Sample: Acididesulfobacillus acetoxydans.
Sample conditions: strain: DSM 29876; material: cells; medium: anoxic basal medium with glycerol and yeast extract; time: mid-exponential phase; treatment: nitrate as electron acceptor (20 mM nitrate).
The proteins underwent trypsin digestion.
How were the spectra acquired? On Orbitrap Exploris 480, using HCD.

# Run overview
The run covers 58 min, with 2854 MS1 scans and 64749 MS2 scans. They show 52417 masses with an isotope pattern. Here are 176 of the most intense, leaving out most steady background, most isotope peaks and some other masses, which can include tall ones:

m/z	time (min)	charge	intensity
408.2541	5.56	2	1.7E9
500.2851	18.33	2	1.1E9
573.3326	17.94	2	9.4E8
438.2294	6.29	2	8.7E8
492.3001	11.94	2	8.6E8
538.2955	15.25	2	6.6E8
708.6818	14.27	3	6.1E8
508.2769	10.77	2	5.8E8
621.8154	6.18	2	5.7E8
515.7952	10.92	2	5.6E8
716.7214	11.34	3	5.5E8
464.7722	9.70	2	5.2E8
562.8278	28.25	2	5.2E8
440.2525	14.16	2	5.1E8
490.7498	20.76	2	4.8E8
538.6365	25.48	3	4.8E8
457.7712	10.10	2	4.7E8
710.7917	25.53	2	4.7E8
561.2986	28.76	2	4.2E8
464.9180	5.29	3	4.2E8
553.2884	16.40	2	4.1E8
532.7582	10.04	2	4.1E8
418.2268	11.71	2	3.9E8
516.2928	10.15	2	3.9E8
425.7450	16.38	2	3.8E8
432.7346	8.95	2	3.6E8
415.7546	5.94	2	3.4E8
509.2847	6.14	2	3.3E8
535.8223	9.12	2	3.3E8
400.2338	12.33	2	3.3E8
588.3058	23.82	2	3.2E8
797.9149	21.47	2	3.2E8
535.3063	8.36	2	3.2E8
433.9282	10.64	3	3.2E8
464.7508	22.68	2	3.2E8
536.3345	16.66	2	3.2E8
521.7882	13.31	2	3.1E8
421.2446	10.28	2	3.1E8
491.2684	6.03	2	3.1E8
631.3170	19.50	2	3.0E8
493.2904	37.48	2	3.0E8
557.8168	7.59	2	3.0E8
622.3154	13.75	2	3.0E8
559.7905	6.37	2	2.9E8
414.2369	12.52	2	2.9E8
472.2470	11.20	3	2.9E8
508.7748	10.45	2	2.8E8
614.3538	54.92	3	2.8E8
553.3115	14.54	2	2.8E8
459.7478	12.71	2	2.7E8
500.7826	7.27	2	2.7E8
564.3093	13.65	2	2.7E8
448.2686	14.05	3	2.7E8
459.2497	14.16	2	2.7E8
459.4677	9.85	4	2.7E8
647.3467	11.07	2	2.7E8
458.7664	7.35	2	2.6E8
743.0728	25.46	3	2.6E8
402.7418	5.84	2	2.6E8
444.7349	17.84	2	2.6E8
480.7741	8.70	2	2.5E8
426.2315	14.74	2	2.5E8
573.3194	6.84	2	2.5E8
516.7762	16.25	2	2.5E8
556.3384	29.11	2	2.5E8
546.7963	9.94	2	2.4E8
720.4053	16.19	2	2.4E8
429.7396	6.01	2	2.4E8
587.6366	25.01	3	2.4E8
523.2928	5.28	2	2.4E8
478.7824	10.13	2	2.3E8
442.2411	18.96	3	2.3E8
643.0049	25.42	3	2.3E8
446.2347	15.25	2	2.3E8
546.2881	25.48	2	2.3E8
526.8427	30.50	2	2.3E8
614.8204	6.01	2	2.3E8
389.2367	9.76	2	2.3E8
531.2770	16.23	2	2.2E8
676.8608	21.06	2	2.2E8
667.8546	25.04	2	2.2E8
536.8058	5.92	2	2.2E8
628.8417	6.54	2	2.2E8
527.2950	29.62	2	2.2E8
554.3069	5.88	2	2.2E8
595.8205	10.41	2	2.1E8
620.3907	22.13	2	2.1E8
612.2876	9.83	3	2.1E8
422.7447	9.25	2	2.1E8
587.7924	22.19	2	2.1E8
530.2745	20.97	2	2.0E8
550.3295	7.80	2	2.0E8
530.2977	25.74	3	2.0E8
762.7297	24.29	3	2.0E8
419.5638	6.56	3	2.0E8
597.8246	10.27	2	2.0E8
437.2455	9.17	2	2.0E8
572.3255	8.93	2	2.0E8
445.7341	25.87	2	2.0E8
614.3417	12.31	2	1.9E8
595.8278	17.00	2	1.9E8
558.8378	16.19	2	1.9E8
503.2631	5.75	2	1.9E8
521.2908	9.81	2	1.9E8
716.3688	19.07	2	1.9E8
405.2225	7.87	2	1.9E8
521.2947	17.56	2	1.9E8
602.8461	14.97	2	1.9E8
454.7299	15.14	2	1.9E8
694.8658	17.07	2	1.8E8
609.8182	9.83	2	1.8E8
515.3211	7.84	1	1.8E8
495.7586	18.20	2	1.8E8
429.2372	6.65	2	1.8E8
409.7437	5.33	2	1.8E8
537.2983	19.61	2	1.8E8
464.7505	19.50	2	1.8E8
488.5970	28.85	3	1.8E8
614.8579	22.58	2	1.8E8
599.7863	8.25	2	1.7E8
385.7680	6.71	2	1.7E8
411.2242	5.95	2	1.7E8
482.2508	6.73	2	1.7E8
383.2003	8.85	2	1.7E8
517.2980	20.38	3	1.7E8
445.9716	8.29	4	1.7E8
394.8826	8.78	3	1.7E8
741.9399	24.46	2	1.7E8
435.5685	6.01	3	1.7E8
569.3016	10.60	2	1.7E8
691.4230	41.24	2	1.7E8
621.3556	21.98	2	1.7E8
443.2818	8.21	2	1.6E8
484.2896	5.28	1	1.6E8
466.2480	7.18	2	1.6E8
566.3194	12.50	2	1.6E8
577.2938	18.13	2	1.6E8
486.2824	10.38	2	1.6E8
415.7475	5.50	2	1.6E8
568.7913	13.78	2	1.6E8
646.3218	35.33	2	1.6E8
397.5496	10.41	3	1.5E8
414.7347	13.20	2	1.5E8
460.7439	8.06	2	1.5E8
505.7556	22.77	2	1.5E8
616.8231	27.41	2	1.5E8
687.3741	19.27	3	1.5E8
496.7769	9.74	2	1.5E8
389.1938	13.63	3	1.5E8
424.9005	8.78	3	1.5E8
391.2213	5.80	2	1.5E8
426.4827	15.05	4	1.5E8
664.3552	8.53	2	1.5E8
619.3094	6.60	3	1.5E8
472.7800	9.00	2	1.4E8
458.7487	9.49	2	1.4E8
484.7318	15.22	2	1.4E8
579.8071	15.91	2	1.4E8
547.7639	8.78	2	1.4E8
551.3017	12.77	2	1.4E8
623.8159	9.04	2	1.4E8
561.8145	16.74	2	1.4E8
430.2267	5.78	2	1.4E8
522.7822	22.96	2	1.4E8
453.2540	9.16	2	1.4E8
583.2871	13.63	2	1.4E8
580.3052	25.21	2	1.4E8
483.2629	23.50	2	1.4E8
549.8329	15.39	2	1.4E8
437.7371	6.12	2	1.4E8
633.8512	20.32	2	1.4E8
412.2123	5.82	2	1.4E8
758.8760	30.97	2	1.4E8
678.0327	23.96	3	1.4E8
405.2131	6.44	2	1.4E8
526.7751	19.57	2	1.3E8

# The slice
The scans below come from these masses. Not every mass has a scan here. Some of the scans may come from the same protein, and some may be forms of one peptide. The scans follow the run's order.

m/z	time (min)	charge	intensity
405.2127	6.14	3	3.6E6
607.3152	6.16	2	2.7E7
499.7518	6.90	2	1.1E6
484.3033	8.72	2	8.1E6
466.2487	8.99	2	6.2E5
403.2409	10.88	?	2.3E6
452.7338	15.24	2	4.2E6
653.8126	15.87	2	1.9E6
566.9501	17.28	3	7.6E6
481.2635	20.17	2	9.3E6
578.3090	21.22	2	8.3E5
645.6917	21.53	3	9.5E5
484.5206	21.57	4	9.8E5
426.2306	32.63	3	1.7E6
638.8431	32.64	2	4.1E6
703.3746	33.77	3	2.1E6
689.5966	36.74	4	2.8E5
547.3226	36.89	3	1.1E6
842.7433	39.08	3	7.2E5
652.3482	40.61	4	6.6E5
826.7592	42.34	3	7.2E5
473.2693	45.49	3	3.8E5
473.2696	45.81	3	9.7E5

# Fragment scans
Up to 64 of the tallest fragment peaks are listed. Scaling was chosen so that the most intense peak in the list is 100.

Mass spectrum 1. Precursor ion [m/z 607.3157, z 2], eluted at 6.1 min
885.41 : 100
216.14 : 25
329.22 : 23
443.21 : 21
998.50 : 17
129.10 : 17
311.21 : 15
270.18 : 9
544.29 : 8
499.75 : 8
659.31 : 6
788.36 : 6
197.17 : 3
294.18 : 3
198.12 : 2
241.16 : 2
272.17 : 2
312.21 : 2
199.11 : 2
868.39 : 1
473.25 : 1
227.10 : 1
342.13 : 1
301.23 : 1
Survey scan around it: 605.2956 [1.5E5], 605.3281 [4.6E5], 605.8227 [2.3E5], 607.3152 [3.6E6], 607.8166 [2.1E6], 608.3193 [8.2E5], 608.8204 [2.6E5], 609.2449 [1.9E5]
Proposed sequence: SKLPEDASNPR - 99%
Peaks accounted for:
885.41: y8
216.14: b2
329.22: b3
443.21: y8²⁺
998.50: y9
311.21: b3-H2O
544.29: y5
499.75: y9²⁺
659.31: y6
788.36: y7
198.12: b2-H2O
272.17: y2
199.11: b2-NH3
868.39: y8-NH3
473.25: y4
227.10: internal PE
342.13: internal PED
301.23: a3

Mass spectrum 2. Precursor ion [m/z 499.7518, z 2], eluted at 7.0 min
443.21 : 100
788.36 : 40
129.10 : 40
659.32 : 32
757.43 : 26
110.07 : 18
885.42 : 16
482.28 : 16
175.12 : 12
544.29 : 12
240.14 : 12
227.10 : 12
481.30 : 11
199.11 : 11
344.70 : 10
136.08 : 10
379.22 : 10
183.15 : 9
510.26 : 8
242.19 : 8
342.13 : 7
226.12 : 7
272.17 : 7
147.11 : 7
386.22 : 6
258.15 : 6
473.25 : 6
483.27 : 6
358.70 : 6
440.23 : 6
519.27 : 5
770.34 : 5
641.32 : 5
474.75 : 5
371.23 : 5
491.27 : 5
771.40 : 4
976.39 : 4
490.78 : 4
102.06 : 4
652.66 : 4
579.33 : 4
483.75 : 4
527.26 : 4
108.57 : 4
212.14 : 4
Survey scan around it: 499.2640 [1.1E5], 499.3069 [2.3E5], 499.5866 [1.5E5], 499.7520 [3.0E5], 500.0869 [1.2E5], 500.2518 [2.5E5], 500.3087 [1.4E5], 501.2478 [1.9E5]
Relative to scan 1, this peptide measures about 215.13 Da lighter. Recurring here: that scan's y2, y4, y5, y6, y7, y8 and y8²⁺.
Proposed sequence: LPEDASNPR - 99%
Peaks accounted for:
443.21: y8²⁺
788.36: y7
659.32: y6
885.42: y8
175.12: y1
544.29: y5
227.10: internal PE
199.11: internal PE-CO
183.15: a2
342.13: internal PED
272.17: y2
386.22: y3
473.25: y4
770.34: y7-H2O
102.06: imm E
527.26: y5-NH3

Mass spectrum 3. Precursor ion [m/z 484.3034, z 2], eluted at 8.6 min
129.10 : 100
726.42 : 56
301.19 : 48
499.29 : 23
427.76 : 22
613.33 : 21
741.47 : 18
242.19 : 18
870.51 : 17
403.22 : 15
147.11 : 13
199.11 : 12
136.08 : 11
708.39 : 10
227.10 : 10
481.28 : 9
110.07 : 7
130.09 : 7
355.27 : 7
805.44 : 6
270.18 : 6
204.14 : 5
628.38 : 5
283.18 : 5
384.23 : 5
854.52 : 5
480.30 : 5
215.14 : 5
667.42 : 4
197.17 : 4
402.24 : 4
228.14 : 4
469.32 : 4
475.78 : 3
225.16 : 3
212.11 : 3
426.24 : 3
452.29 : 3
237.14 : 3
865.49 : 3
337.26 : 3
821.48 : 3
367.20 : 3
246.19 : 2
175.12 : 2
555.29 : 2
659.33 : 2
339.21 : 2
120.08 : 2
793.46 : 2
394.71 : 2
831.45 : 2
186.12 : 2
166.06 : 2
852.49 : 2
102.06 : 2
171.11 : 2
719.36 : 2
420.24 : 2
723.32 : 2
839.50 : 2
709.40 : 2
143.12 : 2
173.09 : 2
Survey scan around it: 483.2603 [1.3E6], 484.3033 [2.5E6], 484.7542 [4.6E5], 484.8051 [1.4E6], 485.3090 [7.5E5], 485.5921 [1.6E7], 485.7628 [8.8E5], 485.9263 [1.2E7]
Proposed sequence: LKLNPTPGK - 99%
Peaks accounted for:
129.10: y1-H2O
726.42: y7
301.19: y3
499.29: y5
427.76: y8²⁺
613.33: y6
242.19: b2
147.11: y1
199.11: internal PT
481.28: y5-H2O
130.09: y1-NH3
355.27: b3
204.14: y2
283.18: y3-H2O
384.23: y4-H2O
854.52: y8
667.42: b6
402.24: y4
228.14: internal LN
469.32: b4
475.78: precursor-NH3²⁺
225.16: b2-NH3
212.11: internal NP
426.24: internal LNPT
452.29: b4-NH3
337.26: b3-H2O
821.48: b8
186.12: y2-H2O
171.11: internal PT-CO
709.40: y7-NH3

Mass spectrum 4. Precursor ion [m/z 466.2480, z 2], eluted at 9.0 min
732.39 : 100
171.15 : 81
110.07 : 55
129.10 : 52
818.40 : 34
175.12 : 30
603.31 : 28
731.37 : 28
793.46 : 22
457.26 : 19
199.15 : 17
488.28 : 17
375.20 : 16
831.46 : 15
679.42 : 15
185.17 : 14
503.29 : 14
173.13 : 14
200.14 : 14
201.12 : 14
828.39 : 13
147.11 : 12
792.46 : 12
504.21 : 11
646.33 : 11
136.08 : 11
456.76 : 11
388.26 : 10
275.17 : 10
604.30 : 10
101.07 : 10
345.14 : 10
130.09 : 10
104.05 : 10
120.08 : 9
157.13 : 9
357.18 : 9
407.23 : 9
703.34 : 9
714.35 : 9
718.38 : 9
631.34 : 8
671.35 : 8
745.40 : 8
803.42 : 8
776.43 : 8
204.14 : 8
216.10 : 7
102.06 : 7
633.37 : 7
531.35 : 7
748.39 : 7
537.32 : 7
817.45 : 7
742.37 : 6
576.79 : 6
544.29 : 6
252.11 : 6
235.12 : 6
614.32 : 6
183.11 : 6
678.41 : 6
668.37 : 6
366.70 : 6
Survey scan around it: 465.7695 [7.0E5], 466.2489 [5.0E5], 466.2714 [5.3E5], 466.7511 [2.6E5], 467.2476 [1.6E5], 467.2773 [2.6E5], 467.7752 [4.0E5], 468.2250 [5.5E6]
Proposed sequence: LSQDIAER - 99%
Peaks accounted for:
818.40: y7
175.12: y1
603.31: y5
731.37: y6
488.28: y4
375.20: y3
173.13: a2
201.12: b2
101.07: imm Q
102.06: imm E
183.11: b2-H2O

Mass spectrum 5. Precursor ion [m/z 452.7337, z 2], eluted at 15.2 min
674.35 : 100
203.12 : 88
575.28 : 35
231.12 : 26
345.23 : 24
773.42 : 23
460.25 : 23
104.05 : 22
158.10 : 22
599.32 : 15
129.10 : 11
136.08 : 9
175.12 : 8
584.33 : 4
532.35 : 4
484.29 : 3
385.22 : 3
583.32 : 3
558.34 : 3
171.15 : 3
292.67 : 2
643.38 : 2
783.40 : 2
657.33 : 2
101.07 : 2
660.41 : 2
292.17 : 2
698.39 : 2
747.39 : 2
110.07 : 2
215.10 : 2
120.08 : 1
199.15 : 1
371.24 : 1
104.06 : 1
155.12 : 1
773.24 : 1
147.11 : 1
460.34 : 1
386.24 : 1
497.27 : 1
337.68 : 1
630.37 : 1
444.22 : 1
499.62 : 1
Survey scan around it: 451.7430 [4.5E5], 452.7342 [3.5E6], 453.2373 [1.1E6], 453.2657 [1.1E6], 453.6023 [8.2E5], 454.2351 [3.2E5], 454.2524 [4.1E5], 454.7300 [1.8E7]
Proposed sequence: MVVDDGLR - 99%
Peaks accounted for:
674.35: y6
203.12: a2
575.28: y5
231.12: b2
345.23: y3
773.42: y7
460.25: y4
104.05: imm M
175.12: y1
171.15: internal VV-CO
657.33: y6-NH3
215.10: internal VD
199.15: internal VV
337.68: y6²⁺
444.22: precursor-NH3²⁺
Probably co-isolated: RIDVDVQTGKVK, charge 3, m/z 453.27; its peaks: y1 147.11, b3 385.22, b4 484.29, y5 532.35, b5 599.32, y6 660.41, b6 698.39

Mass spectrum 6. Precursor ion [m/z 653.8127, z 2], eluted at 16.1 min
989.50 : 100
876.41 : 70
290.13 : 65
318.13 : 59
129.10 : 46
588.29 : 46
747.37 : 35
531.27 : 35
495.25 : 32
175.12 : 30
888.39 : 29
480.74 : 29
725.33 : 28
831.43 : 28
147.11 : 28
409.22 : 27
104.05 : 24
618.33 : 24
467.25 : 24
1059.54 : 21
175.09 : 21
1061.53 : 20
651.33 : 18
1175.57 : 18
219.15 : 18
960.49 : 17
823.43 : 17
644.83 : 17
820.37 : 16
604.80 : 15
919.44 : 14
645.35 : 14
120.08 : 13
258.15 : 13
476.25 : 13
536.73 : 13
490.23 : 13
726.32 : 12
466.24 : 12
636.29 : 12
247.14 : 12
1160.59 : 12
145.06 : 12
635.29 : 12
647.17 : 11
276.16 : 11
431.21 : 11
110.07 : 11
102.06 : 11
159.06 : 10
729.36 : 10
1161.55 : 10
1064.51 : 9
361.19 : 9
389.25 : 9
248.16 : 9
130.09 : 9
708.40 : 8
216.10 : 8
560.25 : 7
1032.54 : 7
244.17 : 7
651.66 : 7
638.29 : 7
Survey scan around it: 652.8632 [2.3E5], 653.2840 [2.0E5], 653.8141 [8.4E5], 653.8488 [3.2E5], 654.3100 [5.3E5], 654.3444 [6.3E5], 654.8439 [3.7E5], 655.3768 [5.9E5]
Proposed sequence: MWLEEKEGER - 99%
Peaks accounted for:
989.50: y8
876.41: y7
290.13: a2
318.13: b2
588.29: y9²⁺
747.37: y6
495.25: y8²⁺
175.12: y1
104.05: imm M
618.33: y5
1175.57: y9
258.15: internal EK
490.23: y4
431.21: b3
102.06: imm E
729.36: y6-H2O
361.19: y3
560.25: b4

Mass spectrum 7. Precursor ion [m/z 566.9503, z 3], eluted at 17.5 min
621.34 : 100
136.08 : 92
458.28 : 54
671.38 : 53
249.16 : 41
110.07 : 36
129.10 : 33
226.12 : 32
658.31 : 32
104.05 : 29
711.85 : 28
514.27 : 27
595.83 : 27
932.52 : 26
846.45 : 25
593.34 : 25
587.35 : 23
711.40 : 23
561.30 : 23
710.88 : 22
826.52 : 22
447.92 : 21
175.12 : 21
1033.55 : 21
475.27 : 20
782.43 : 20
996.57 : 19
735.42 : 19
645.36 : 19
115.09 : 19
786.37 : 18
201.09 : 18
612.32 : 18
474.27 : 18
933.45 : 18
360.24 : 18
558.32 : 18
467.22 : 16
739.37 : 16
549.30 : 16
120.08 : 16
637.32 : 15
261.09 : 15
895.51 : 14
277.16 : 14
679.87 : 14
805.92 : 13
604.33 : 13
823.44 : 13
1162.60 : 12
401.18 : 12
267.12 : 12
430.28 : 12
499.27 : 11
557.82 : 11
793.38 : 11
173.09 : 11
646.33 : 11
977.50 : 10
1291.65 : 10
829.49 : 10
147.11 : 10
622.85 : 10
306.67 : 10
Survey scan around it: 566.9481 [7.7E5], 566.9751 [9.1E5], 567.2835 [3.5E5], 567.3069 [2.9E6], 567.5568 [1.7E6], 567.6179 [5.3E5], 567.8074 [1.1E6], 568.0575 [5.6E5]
Proposed sequence: IYMEETGSALEEAKK - 99%
Peaks accounted for:
136.08: imm Y
249.16: a2
129.10: y1-H2O
104.05: imm M
711.85: y13²⁺
932.52: y9
1033.55: y10
637.32: y12-H2O²⁺
277.16: b2
604.33: y5
1162.60: y11
793.38: y14²⁺
646.33: y12²⁺
1291.65: y12
147.11: y1
Probably co-isolated: RSTIYPQMVGHTIAVHDGRK, charge 4, m/z 567.30; its peaks: y3 360.24, b4 458.28, y5 612.32, b5 621.34, y6 711.40, y7 782.43, b7 846.45, y8 895.51, b8 977.50, y9 996.57

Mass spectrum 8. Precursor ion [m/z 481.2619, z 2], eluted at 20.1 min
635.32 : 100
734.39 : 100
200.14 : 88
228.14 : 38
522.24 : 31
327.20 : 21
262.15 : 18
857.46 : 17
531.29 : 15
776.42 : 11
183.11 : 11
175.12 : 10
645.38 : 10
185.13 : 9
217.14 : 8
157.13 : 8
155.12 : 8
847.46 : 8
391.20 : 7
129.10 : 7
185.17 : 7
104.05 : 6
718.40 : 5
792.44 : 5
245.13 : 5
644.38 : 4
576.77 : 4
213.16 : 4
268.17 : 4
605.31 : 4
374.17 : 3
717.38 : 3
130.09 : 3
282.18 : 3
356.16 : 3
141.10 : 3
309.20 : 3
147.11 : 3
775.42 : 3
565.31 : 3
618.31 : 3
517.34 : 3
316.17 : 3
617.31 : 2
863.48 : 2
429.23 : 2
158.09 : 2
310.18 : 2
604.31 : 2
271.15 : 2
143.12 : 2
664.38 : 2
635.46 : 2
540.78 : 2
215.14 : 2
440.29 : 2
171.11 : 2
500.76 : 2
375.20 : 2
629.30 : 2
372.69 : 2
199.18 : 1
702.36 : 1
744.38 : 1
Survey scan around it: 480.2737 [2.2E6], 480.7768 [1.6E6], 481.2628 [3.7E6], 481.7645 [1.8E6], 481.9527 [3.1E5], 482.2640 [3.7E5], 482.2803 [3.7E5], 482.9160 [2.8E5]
Proposed sequence: NLVLMESR - 99%
Peaks accounted for:
635.32: y5
734.39: y6
200.14: a2
228.14: b2
522.24: y4
327.20: b3
262.15: y2
175.12: y1
391.20: y3
185.17: internal LV-CO
104.05: imm M
213.16: internal LV
374.17: y3-NH3
309.20: b3-H2O
617.31: y5-H2O
158.09: y1-NH3
310.18: b3-NH3
440.29: b4
Probably co-isolated: LAMIGVAER, charge 2, m/z 480.28; its peaks: b2 185.13, b3 316.17, y3 375.20, y5 531.29, y7 775.42

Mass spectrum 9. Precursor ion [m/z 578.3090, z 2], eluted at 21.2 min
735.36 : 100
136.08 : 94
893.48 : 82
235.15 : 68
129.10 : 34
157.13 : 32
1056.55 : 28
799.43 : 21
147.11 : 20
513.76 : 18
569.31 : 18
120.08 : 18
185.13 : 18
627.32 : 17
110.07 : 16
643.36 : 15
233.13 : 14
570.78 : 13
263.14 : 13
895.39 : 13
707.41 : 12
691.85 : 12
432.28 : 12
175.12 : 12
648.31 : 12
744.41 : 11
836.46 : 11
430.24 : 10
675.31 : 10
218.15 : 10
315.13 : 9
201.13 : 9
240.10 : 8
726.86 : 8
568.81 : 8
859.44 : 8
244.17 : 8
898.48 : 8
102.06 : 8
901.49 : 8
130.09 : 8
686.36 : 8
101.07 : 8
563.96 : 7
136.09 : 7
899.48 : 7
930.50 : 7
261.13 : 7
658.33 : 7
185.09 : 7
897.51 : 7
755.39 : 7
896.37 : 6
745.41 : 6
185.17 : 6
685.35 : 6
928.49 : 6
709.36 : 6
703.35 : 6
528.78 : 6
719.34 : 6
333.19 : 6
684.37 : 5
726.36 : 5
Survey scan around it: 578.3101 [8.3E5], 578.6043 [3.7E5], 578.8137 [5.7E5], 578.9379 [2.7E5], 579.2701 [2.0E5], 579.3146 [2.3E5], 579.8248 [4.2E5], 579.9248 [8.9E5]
Proposed sequence: VYGEQFTIAK - 99%
Peaks accounted for:
136.08: imm Y
893.48: y8
235.15: a2
129.10: y1-H2O
157.13: internal IA-CO
1056.55: y9
147.11: y1
569.31: precursor-H2O²⁺
120.08: imm F
185.13: internal IA
263.14: b2
707.41: y6
432.28: y4
836.46: y7
218.15: y2
315.13: internal GEQ
201.13: y2-NH3
102.06: imm E
130.09: y1-NH3
101.07: imm Q
528.78: y9²⁺

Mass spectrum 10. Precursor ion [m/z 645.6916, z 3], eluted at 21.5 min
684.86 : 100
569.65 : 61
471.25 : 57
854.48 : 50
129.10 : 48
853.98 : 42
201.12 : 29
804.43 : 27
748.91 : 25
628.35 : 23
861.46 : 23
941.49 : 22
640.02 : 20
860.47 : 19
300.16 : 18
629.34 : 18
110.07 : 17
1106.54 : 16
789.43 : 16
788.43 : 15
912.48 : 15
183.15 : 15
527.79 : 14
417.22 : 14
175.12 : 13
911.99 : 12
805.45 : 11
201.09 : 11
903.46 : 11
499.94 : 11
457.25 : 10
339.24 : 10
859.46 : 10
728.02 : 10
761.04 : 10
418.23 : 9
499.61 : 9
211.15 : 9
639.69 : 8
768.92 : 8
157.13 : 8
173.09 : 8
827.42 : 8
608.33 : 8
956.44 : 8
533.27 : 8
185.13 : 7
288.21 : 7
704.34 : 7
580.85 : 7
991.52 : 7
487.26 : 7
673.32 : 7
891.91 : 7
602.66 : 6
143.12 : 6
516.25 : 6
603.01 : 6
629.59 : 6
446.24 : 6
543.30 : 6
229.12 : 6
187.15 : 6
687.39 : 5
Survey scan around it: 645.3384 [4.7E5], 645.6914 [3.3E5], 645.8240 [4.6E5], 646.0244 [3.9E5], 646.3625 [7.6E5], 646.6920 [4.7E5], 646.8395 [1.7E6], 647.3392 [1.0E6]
Proposed sequence: EVPLKPGELGMRPDQLR - 99%
Peaks accounted for:
684.86: y12²⁺
569.65: y15³⁺
854.48: y15²⁺+i
853.98: y15²⁺
201.12: a2
748.91: y13²⁺
628.35: y5
640.02: precursor-NH3³⁺
300.16: internal GEL
417.22: b8-NH3²⁺
175.12: y1
805.45: y14²⁺
339.24: internal PLK
639.69: precursor-H2O³⁺
288.21: y2
543.30: y9²⁺
229.12: b2

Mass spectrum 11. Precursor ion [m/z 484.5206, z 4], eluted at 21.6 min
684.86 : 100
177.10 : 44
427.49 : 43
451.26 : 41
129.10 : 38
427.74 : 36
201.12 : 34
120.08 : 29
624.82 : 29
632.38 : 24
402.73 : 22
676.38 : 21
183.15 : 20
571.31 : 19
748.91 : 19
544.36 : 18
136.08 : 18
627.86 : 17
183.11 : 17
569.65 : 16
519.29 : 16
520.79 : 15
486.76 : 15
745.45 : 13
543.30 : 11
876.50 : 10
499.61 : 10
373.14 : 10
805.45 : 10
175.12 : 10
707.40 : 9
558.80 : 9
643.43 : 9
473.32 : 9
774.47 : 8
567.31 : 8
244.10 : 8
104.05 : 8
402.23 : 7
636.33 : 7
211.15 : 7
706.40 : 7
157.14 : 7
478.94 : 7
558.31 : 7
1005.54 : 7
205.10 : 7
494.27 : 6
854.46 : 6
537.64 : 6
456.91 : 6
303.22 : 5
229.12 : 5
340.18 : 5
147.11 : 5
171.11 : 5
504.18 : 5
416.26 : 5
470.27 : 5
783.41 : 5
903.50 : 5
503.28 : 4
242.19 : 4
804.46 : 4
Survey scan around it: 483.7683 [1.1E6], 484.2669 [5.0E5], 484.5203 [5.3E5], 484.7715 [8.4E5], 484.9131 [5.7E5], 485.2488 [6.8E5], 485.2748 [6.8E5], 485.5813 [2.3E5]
The same neutral mass as scan 10, in a different charge state and at about the same time. The peaks in common include that scan's b2, y1, y9²⁺, y12²⁺, y13²⁺, y14²⁺ and y15³⁺.
Proposed sequence: EVPLKPGELGMRPDQLR - 99%
Peaks accounted for:
684.86: y12²⁺
427.49: y15⁴⁺
427.74: y15⁴⁺+i
201.12: a2
748.91: y13²⁺
569.65: y15³⁺
486.76: y8²⁺
543.30: y9²⁺
499.61: y13³⁺
805.45: y14²⁺
175.12: y1
567.31: b11-H2O²⁺
104.05: imm M
636.33: y11²⁺
456.91: y12³⁺
229.12: b2
416.26: y3
903.50: y16²⁺
Probably co-isolated: GFDQEMILTDRK, charge 3, m/z 484.91; its peaks: y1 147.11, b2 205.10, y2 303.22, y4 519.29, y5 632.38, y7 876.50, y8 1005.54

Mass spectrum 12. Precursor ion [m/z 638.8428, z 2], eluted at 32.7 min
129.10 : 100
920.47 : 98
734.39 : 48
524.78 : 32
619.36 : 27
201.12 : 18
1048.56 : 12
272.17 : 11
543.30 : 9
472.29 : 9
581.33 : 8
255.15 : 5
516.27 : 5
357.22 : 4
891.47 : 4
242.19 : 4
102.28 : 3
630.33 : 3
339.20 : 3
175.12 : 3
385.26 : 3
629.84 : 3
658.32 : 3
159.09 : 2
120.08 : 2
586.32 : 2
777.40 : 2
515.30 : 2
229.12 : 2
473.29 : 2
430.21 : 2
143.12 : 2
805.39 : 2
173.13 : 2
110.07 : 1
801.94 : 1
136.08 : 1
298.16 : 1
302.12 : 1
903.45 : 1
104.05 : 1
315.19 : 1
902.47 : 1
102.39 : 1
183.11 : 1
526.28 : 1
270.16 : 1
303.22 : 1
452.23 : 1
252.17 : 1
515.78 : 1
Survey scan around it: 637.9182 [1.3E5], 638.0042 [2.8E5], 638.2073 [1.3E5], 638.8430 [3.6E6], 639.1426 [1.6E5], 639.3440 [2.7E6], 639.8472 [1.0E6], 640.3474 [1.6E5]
Proposed sequence: DLKWDFSIPR - 99%
Peaks accounted for:
920.47: y7
734.39: y6
524.78: y8²⁺
619.36: y5
201.12: a2
1048.56: y8
272.17: y2
543.30: b4
472.29: y4
581.33: y9²⁺
255.15: y2-NH3
516.27: y8-NH3²⁺
357.22: b3
242.19: internal LK
630.33: precursor-NH3²⁺
339.20: b3-H2O
175.12: y1
385.26: y3
629.84: precursor-H2O²⁺
658.32: b5
159.09: imm W
120.08: imm F
777.40: a6
515.30: a4
229.12: b2
430.21: internal KWD
805.39: b6
302.12: internal WD
903.45: y7-NH3
315.19: internal KW
452.23: y7-NH3²⁺
515.78: y8-H2O²⁺

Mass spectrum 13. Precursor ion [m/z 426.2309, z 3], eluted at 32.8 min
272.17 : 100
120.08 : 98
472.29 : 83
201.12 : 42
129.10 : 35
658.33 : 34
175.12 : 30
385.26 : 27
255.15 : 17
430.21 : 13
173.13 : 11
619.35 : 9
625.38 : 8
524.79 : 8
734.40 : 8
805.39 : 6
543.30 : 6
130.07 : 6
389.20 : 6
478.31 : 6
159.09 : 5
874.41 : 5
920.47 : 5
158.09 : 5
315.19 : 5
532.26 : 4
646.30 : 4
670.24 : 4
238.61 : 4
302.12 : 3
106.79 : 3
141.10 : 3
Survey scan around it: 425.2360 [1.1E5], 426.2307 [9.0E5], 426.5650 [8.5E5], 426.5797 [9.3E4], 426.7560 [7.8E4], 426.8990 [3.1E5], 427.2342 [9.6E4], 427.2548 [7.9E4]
The same neutral mass as scan 12, at another charge and at about the same time. Recurring here: that scan's y1, y2, y3, y4, y5, y6, y7 and y8²⁺.
Proposed sequence: DLKWDFSIPR - 99%
Peaks accounted for:
272.17: y2
120.08: imm F
472.29: y4
201.12: a2
658.33: b5
175.12: y1
385.26: y3
255.15: y2-NH3
430.21: internal KWD
619.35: y5
524.79: y8²⁺
734.40: y6
805.39: b6
543.30: b4
159.09: imm W
874.41: b7-H2O
920.47: y7
158.09: y1-NH3
315.19: internal KW
302.12: internal WD

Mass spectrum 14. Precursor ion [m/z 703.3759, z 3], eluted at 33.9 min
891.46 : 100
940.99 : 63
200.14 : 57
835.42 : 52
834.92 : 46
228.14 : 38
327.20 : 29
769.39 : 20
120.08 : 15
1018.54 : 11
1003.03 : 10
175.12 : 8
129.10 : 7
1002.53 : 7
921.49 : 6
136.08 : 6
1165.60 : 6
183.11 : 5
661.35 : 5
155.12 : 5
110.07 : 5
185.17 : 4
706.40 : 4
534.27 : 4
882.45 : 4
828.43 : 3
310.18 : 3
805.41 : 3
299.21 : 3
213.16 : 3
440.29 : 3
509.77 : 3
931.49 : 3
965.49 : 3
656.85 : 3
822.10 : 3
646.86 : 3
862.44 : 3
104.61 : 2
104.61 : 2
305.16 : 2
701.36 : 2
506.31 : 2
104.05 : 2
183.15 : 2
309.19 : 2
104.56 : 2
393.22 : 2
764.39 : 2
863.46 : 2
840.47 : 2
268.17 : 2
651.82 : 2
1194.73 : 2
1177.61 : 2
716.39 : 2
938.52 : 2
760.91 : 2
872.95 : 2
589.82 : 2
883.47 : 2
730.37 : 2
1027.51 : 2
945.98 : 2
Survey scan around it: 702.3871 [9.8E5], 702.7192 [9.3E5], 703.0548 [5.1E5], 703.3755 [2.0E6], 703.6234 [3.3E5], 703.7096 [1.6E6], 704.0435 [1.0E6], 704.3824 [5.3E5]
Against scan 8, this peptide measures about 1146.60 Da heavier. Recurring here: scan 8's b2, b3, b4 and y1.
Proposed sequence: NLVLMESRFPSEAQLAFR - 99%
Peaks accounted for:
891.46: y15²⁺
940.99: y16²⁺
200.14: a2
835.42: y14²⁺+i
834.92: y14²⁺
228.14: b2
327.20: b3
769.39: y13²⁺
120.08: imm F
1018.54: y9
175.12: y1
921.49: y8
1165.60: y10
661.35: y11²⁺
185.17: internal LV-CO
882.45: y15-H2O²⁺
310.18: b3-NH3
299.21: a3
213.16: internal LV
440.29: b4
509.77: y9²⁺
305.16: y2-NH3
506.31: y4
104.05: imm M
309.19: b3-H2O
393.22: y3

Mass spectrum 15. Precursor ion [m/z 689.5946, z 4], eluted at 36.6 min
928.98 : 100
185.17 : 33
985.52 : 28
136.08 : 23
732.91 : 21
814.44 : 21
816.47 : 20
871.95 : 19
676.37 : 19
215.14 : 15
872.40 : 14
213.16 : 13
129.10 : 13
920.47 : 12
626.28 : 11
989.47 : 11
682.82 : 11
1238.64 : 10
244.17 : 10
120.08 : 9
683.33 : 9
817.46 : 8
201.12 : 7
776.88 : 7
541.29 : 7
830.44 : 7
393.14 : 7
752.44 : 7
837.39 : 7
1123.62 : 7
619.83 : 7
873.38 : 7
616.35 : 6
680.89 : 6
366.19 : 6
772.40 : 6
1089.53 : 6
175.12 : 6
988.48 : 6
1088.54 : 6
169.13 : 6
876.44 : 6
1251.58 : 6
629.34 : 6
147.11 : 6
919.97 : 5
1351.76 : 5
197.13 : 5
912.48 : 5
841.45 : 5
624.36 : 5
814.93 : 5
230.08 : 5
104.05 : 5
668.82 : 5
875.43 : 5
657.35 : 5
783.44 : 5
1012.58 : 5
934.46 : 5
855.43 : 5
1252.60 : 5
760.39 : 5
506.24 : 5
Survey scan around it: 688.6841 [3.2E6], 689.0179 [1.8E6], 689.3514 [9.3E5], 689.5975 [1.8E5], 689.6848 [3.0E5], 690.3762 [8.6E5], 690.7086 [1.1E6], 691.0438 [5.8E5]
Proposed sequence: TKKDEEEFEDIYTDPVSLMQLPK - 90%
Peaks accounted for:
136.08: imm Y
816.47: y7
872.40: b14²⁺
129.10: y1-H2O
626.28: b10²⁺
989.47: b8-H2O
682.82: b11²⁺
244.17: y2
120.08: imm F
616.35: y5
366.19: b6²⁺
147.11: y1
104.05: imm M
1012.58: y9

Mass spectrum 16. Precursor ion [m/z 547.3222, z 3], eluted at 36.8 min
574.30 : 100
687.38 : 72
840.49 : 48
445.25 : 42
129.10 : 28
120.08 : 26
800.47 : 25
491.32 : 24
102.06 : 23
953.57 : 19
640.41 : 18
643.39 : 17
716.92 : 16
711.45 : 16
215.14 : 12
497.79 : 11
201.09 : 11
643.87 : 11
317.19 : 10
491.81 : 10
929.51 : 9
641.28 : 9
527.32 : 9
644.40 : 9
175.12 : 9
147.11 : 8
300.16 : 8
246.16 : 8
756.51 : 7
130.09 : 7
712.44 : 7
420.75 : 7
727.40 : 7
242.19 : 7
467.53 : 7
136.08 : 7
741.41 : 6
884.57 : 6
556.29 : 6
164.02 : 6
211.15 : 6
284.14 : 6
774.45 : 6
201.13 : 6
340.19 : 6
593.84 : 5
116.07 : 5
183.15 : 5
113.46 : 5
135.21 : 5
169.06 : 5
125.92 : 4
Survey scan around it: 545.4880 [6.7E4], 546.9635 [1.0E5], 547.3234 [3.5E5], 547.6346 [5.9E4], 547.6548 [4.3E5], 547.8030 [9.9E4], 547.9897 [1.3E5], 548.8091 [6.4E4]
Proposed sequence: VKALDIAEILEQARA - 99%
Peaks accounted for:
574.30: y5
687.38: y6
840.49: b8
445.25: y4
800.47: y7
102.06: imm E
953.57: b9
640.41: b6
711.45: b7
201.09: internal AE
317.19: y3
929.51: y8
527.32: b5
246.16: y2
420.75: b8²⁺
556.29: y5-H2O
211.15: b2-NH3

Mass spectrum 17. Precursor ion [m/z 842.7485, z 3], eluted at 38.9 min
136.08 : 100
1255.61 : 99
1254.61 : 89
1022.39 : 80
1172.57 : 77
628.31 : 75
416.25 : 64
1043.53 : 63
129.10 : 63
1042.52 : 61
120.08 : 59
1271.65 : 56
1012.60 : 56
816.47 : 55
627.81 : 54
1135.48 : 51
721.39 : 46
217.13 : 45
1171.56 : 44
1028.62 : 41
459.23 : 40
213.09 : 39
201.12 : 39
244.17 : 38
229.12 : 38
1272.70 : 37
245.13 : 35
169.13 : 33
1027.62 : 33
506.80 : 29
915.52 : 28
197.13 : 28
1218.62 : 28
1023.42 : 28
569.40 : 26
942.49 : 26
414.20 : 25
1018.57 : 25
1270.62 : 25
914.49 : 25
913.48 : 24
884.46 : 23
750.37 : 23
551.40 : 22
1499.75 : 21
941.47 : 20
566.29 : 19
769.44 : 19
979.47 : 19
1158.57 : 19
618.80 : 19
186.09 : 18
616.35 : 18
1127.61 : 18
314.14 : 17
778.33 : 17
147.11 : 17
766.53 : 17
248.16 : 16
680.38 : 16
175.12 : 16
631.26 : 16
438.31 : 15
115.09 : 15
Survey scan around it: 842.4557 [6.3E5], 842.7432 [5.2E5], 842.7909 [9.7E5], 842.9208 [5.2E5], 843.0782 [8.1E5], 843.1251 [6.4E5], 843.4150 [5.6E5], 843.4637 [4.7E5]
Against scan 15, this peptide measures about 229.13 Da lighter. Shared peaks include that scan's y1, y2, y5 and y7.
Proposed sequence: KDEEEFEDIYTDPVSLMQLPK - 90%
Peaks accounted for:
136.08: imm Y
1022.39: b8
129.10: y1-H2O
120.08: imm F
1012.60: y9
816.47: y7
1135.48: b9
244.17: y2
506.80: y9²⁺
915.52: y8
616.35: y5
1127.61: y10
314.14: internal TDP
778.33: b6
147.11: y1
631.26: b5
Probably co-isolated: DLGQVEEAYLEVYR, charge 2, m/z 842.41; its peaks: y1 175.12, b2 229.12, b4 414.20, y4 566.29, y7 913.48, y8 1042.52, y9 1171.56

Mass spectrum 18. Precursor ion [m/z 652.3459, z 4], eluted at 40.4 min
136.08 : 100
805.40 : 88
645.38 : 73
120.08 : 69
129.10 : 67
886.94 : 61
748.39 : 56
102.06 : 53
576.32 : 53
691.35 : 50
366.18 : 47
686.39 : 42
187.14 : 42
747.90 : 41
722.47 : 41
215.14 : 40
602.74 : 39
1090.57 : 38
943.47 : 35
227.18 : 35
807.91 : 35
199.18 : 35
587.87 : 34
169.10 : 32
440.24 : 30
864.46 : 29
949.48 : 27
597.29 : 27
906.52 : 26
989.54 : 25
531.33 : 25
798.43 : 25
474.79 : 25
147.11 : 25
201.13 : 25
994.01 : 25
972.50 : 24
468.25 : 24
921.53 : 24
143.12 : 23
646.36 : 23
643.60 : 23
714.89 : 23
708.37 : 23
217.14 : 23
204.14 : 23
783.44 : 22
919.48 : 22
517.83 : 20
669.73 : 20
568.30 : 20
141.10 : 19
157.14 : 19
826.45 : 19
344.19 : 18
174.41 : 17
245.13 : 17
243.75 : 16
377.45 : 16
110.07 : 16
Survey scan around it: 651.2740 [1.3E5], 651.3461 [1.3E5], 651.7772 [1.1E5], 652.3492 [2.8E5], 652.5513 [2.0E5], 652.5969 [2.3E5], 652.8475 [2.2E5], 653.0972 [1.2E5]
Proposed sequence: KRGPIGIPELIDFEDESLETYGK - 90%
Peaks accounted for:
136.08: imm Y
645.38: b12²⁺
120.08: imm F
129.10: y1-H2O
102.06: imm E
722.47: b7
587.87: b11²⁺
597.29: y5
531.33: b10²⁺
474.79: b9²⁺
147.11: y1
468.25: y4
204.14: y2
783.44: b14²⁺
Probably co-isolated: DIHPEVGKIPAITLYDIDDLREVVDQHR, charge 5, m/z 652.15; its peaks: b3 366.18, y3 440.24, b6 691.35, b9 989.54

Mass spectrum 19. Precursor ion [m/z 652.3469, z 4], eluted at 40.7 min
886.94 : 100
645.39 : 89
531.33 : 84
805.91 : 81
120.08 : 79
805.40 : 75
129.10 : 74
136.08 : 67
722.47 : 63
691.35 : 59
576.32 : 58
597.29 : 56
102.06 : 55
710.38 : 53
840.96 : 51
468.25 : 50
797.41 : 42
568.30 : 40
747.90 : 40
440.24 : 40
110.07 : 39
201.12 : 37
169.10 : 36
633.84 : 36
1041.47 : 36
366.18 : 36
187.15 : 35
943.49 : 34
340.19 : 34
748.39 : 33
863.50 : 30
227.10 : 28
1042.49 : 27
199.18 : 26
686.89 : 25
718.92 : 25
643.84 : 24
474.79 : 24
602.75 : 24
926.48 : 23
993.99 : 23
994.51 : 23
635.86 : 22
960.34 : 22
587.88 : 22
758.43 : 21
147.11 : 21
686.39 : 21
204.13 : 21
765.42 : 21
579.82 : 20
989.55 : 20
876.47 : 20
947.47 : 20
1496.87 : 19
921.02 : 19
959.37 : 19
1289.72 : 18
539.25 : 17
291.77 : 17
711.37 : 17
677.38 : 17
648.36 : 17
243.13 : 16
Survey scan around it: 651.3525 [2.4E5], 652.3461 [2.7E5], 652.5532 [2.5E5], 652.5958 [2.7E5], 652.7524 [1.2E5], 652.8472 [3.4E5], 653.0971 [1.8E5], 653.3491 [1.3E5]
The same precursor as scan 18 and at about the same time. Shared peaks include that scan's b9²⁺, b10²⁺, b11²⁺, b12²⁺, y1, y2, y4 and y5.
Proposed sequence: KRGPIGIPELIDFEDESLETYGK - 99%
Peaks accounted for:
645.39: b12²⁺
531.33: b10²⁺
120.08: imm F
129.10: y1-H2O
136.08: imm Y
722.47: b7
597.29: y5
102.06: imm E
710.38: y6
840.96: b15²⁺
468.25: y4
797.41: y7
568.30: internal PELID
1041.47: y9
340.19: internal IPE
718.92: b13²⁺
474.79: b9²⁺
587.88: b11²⁺
147.11: y1
204.13: y2
Probably co-isolated: DIHPEVGKIPAITLYDIDDLREVVDQHR, charge 5, m/z 652.15; its peaks: b3 366.18, y3 440.24, b6 691.35, b8 876.47, b9 989.55

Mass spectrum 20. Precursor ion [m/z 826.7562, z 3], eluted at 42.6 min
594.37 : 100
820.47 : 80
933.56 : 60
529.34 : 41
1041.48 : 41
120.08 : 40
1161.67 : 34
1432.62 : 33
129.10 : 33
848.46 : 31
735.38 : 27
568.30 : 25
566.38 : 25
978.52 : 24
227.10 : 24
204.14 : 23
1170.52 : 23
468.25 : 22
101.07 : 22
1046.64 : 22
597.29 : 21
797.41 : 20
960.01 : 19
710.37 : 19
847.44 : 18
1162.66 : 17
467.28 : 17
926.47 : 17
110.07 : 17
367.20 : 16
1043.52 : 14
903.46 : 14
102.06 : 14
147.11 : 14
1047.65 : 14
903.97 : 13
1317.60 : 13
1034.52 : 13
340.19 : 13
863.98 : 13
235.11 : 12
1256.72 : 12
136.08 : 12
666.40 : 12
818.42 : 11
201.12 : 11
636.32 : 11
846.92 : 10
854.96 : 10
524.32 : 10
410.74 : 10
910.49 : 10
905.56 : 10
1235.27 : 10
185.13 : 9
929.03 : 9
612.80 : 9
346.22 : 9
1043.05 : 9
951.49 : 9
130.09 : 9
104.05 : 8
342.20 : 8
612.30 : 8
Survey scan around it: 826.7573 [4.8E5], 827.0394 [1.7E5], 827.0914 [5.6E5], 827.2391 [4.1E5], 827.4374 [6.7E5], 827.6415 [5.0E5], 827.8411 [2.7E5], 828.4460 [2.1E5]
Compared with scan 18, this peptide measures about 128.11 Da lighter. The peaks in common include that scan's y1, y2, y4 and y5. Shifted by that mass, divided by the ion's charge: that scan's b7 to 594.37 (b6 here), b9²⁺ to 410.74 (b8²⁺ here), b10²⁺ to 467.28 (b9²⁺ here).
Proposed sequence: RGPIGIPELIDFEDESLETYGK - 99%
Peaks accounted for:
594.37: b6
820.47: b8
933.56: b9
1041.48: y9
120.08: imm F
1161.67: b11
1432.62: y12
129.10: y1-H2O
568.30: internal PELID
566.38: a6
227.10: internal PE
204.14: y2
1170.52: y10
468.25: y4
1046.64: b10
597.29: y5
797.41: y7
710.37: y6
467.28: b9²⁺
367.20: y3
102.06: imm E
147.11: y1
1317.60: y11
340.19: internal IPE
136.08: imm Y
201.12: internal SL
410.74: b8²⁺
905.56: a9
346.22: b7²⁺
130.09: y1-NH3
342.20: internal LID

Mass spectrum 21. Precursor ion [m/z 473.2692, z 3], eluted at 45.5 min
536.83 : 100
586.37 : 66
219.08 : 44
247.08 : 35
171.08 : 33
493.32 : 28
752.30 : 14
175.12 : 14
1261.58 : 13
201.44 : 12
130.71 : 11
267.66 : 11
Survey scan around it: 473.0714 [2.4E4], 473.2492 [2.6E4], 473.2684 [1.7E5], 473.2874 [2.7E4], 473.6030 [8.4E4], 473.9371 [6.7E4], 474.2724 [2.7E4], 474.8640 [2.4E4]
Proposed sequence: DMVSLLLSDLRR - 90%
Peaks accounted for:
536.83: y9²⁺
586.37: y10²⁺
219.08: a2
247.08: b2
493.32: y8²⁺
175.12: y1

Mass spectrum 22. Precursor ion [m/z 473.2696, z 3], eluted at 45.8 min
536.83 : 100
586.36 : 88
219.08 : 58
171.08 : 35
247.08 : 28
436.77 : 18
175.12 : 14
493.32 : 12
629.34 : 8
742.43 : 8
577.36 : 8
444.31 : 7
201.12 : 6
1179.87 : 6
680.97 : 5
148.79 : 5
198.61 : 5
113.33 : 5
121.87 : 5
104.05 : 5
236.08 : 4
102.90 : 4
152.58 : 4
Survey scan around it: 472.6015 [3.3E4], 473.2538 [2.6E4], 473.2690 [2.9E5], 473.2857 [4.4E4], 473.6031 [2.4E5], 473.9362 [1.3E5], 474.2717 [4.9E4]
Same precursor as scan 21 and at about the same time. The peaks in common include scan 21's b2, y1, y8²⁺, y9²⁺ and y10²⁺.
Proposed sequence: DMVSLLLSDLRR - 99%
Peaks accounted for:
536.83: y9²⁺
586.36: y10²⁺
219.08: a2
247.08: b2
436.77: y7²⁺
175.12: y1
493.32: y8²⁺
629.34: y5-NH3
742.43: y6-NH3
577.36: y10-H2O²⁺
444.31: y3
201.12: internal SL
104.05: imm M

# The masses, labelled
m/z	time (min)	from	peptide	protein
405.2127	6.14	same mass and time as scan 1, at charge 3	SKLPEDASNPR	Glutamate decarboxylase (A0A8S0X5T0)
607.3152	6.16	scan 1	SKLPEDASNPR	Glutamate decarboxylase (A0A8S0X5T0)
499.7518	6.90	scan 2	LPEDASNPR	Glutamate decarboxylase (A0A8S0X5T0)
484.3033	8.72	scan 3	LKLNPTPGK	CoB--CoM heterodisulfide reductase iron-sulfur subunit D (A0A8S0WE39)
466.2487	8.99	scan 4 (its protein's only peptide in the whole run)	LSQDIAER	3-hydroxybutyryl-CoA dehydrogenase (A0A8S0WY01) (rests on one peptide)
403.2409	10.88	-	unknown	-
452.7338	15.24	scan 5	MVVDDGLR	Ig-like domain from next to BRCA1 protein (A0A8S0XA84)
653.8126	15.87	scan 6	MWLEEKEGER	CoB--CoM heterodisulfide reductase iron-sulfur subunit D (A0A8S0WE39)
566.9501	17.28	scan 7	IYMEETGSALEEAKK	CoB--CoM heterodisulfide reductase iron-sulfur subunit D (A0A8S0WE39)
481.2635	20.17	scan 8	NLVLMESR	CoB--CoM heterodisulfide reductase iron-sulfur subunit D (A0A8S0WE39)
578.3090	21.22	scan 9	VYGEQFTIAK	Ig-like domain from next to BRCA1 protein (A0A8S0XA84)
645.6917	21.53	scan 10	EVPLKPGELGMRPDQLR	Glutamate decarboxylase (A0A8S0X5T0)
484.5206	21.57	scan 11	EVPLKPGELGMRPDQLR	Glutamate decarboxylase (A0A8S0X5T0)
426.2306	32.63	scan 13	DLKWDFSIPR	Glutamate decarboxylase (A0A8S0X5T0)
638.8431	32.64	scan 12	DLKWDFSIPR	Glutamate decarboxylase (A0A8S0X5T0)
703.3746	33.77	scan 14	NLVLMESRFPSEAQLAFR	CoB--CoM heterodisulfide reductase iron-sulfur subunit D (A0A8S0WE39)
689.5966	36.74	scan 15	TKKDEEEFEDIYTDPVSLMQLPK	Glutamate decarboxylase (A0A8S0X5T0)
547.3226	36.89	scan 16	VKALDIAEILEQARA	CoB--CoM heterodisulfide reductase iron-sulfur subunit D (A0A8S0WE39)
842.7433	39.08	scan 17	KDEEEFEDIYTDPVSLMQLPK	Glutamate decarboxylase (A0A8S0X5T0)
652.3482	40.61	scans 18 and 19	KRGPIGIPELIDFEDESLETYGK	CoB--CoM heterodisulfide reductase iron-sulfur subunit D (A0A8S0WE39)
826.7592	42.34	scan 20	RGPIGIPELIDFEDESLETYGK	CoB--CoM heterodisulfide reductase iron-sulfur subunit D (A0A8S0WE39)
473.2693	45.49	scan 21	DMVSLLLSDLRR	Glutamate decarboxylase (A0A8S0X5T0)
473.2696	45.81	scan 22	DMVSLLLSDLRR	Glutamate decarboxylase (A0A8S0X5T0)

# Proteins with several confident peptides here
- Scans 1, 2, 10, 11, 12, 13, 15, 17, 21 and 22: 7 peptides of Glutamate decarboxylase (DEACI_2571, A0A8S0X5T0). These scans cover residues 8-41, 178-194, 256-265 and 429-440 of its 461 residues.
- Scans 3, 6, 7, 8, 14, 16, 18, 19 and 20: 8 peptides of CoB--CoM heterodisulfide reductase iron-sulfur subunit D (DEACI_0461, A0A8S0WE39). These scans cover residues 242-264, 311-325, 398-415, 565-573, 624-633 and 674-688 of its 688 residues.
- Scans 5 and 9: 2 peptides of Ig-like domain from next to BRCA1 protein (DEACI_0192, A0A8S0XA84). These scans cover residues 44-53 and 99-106 of its 163 residues.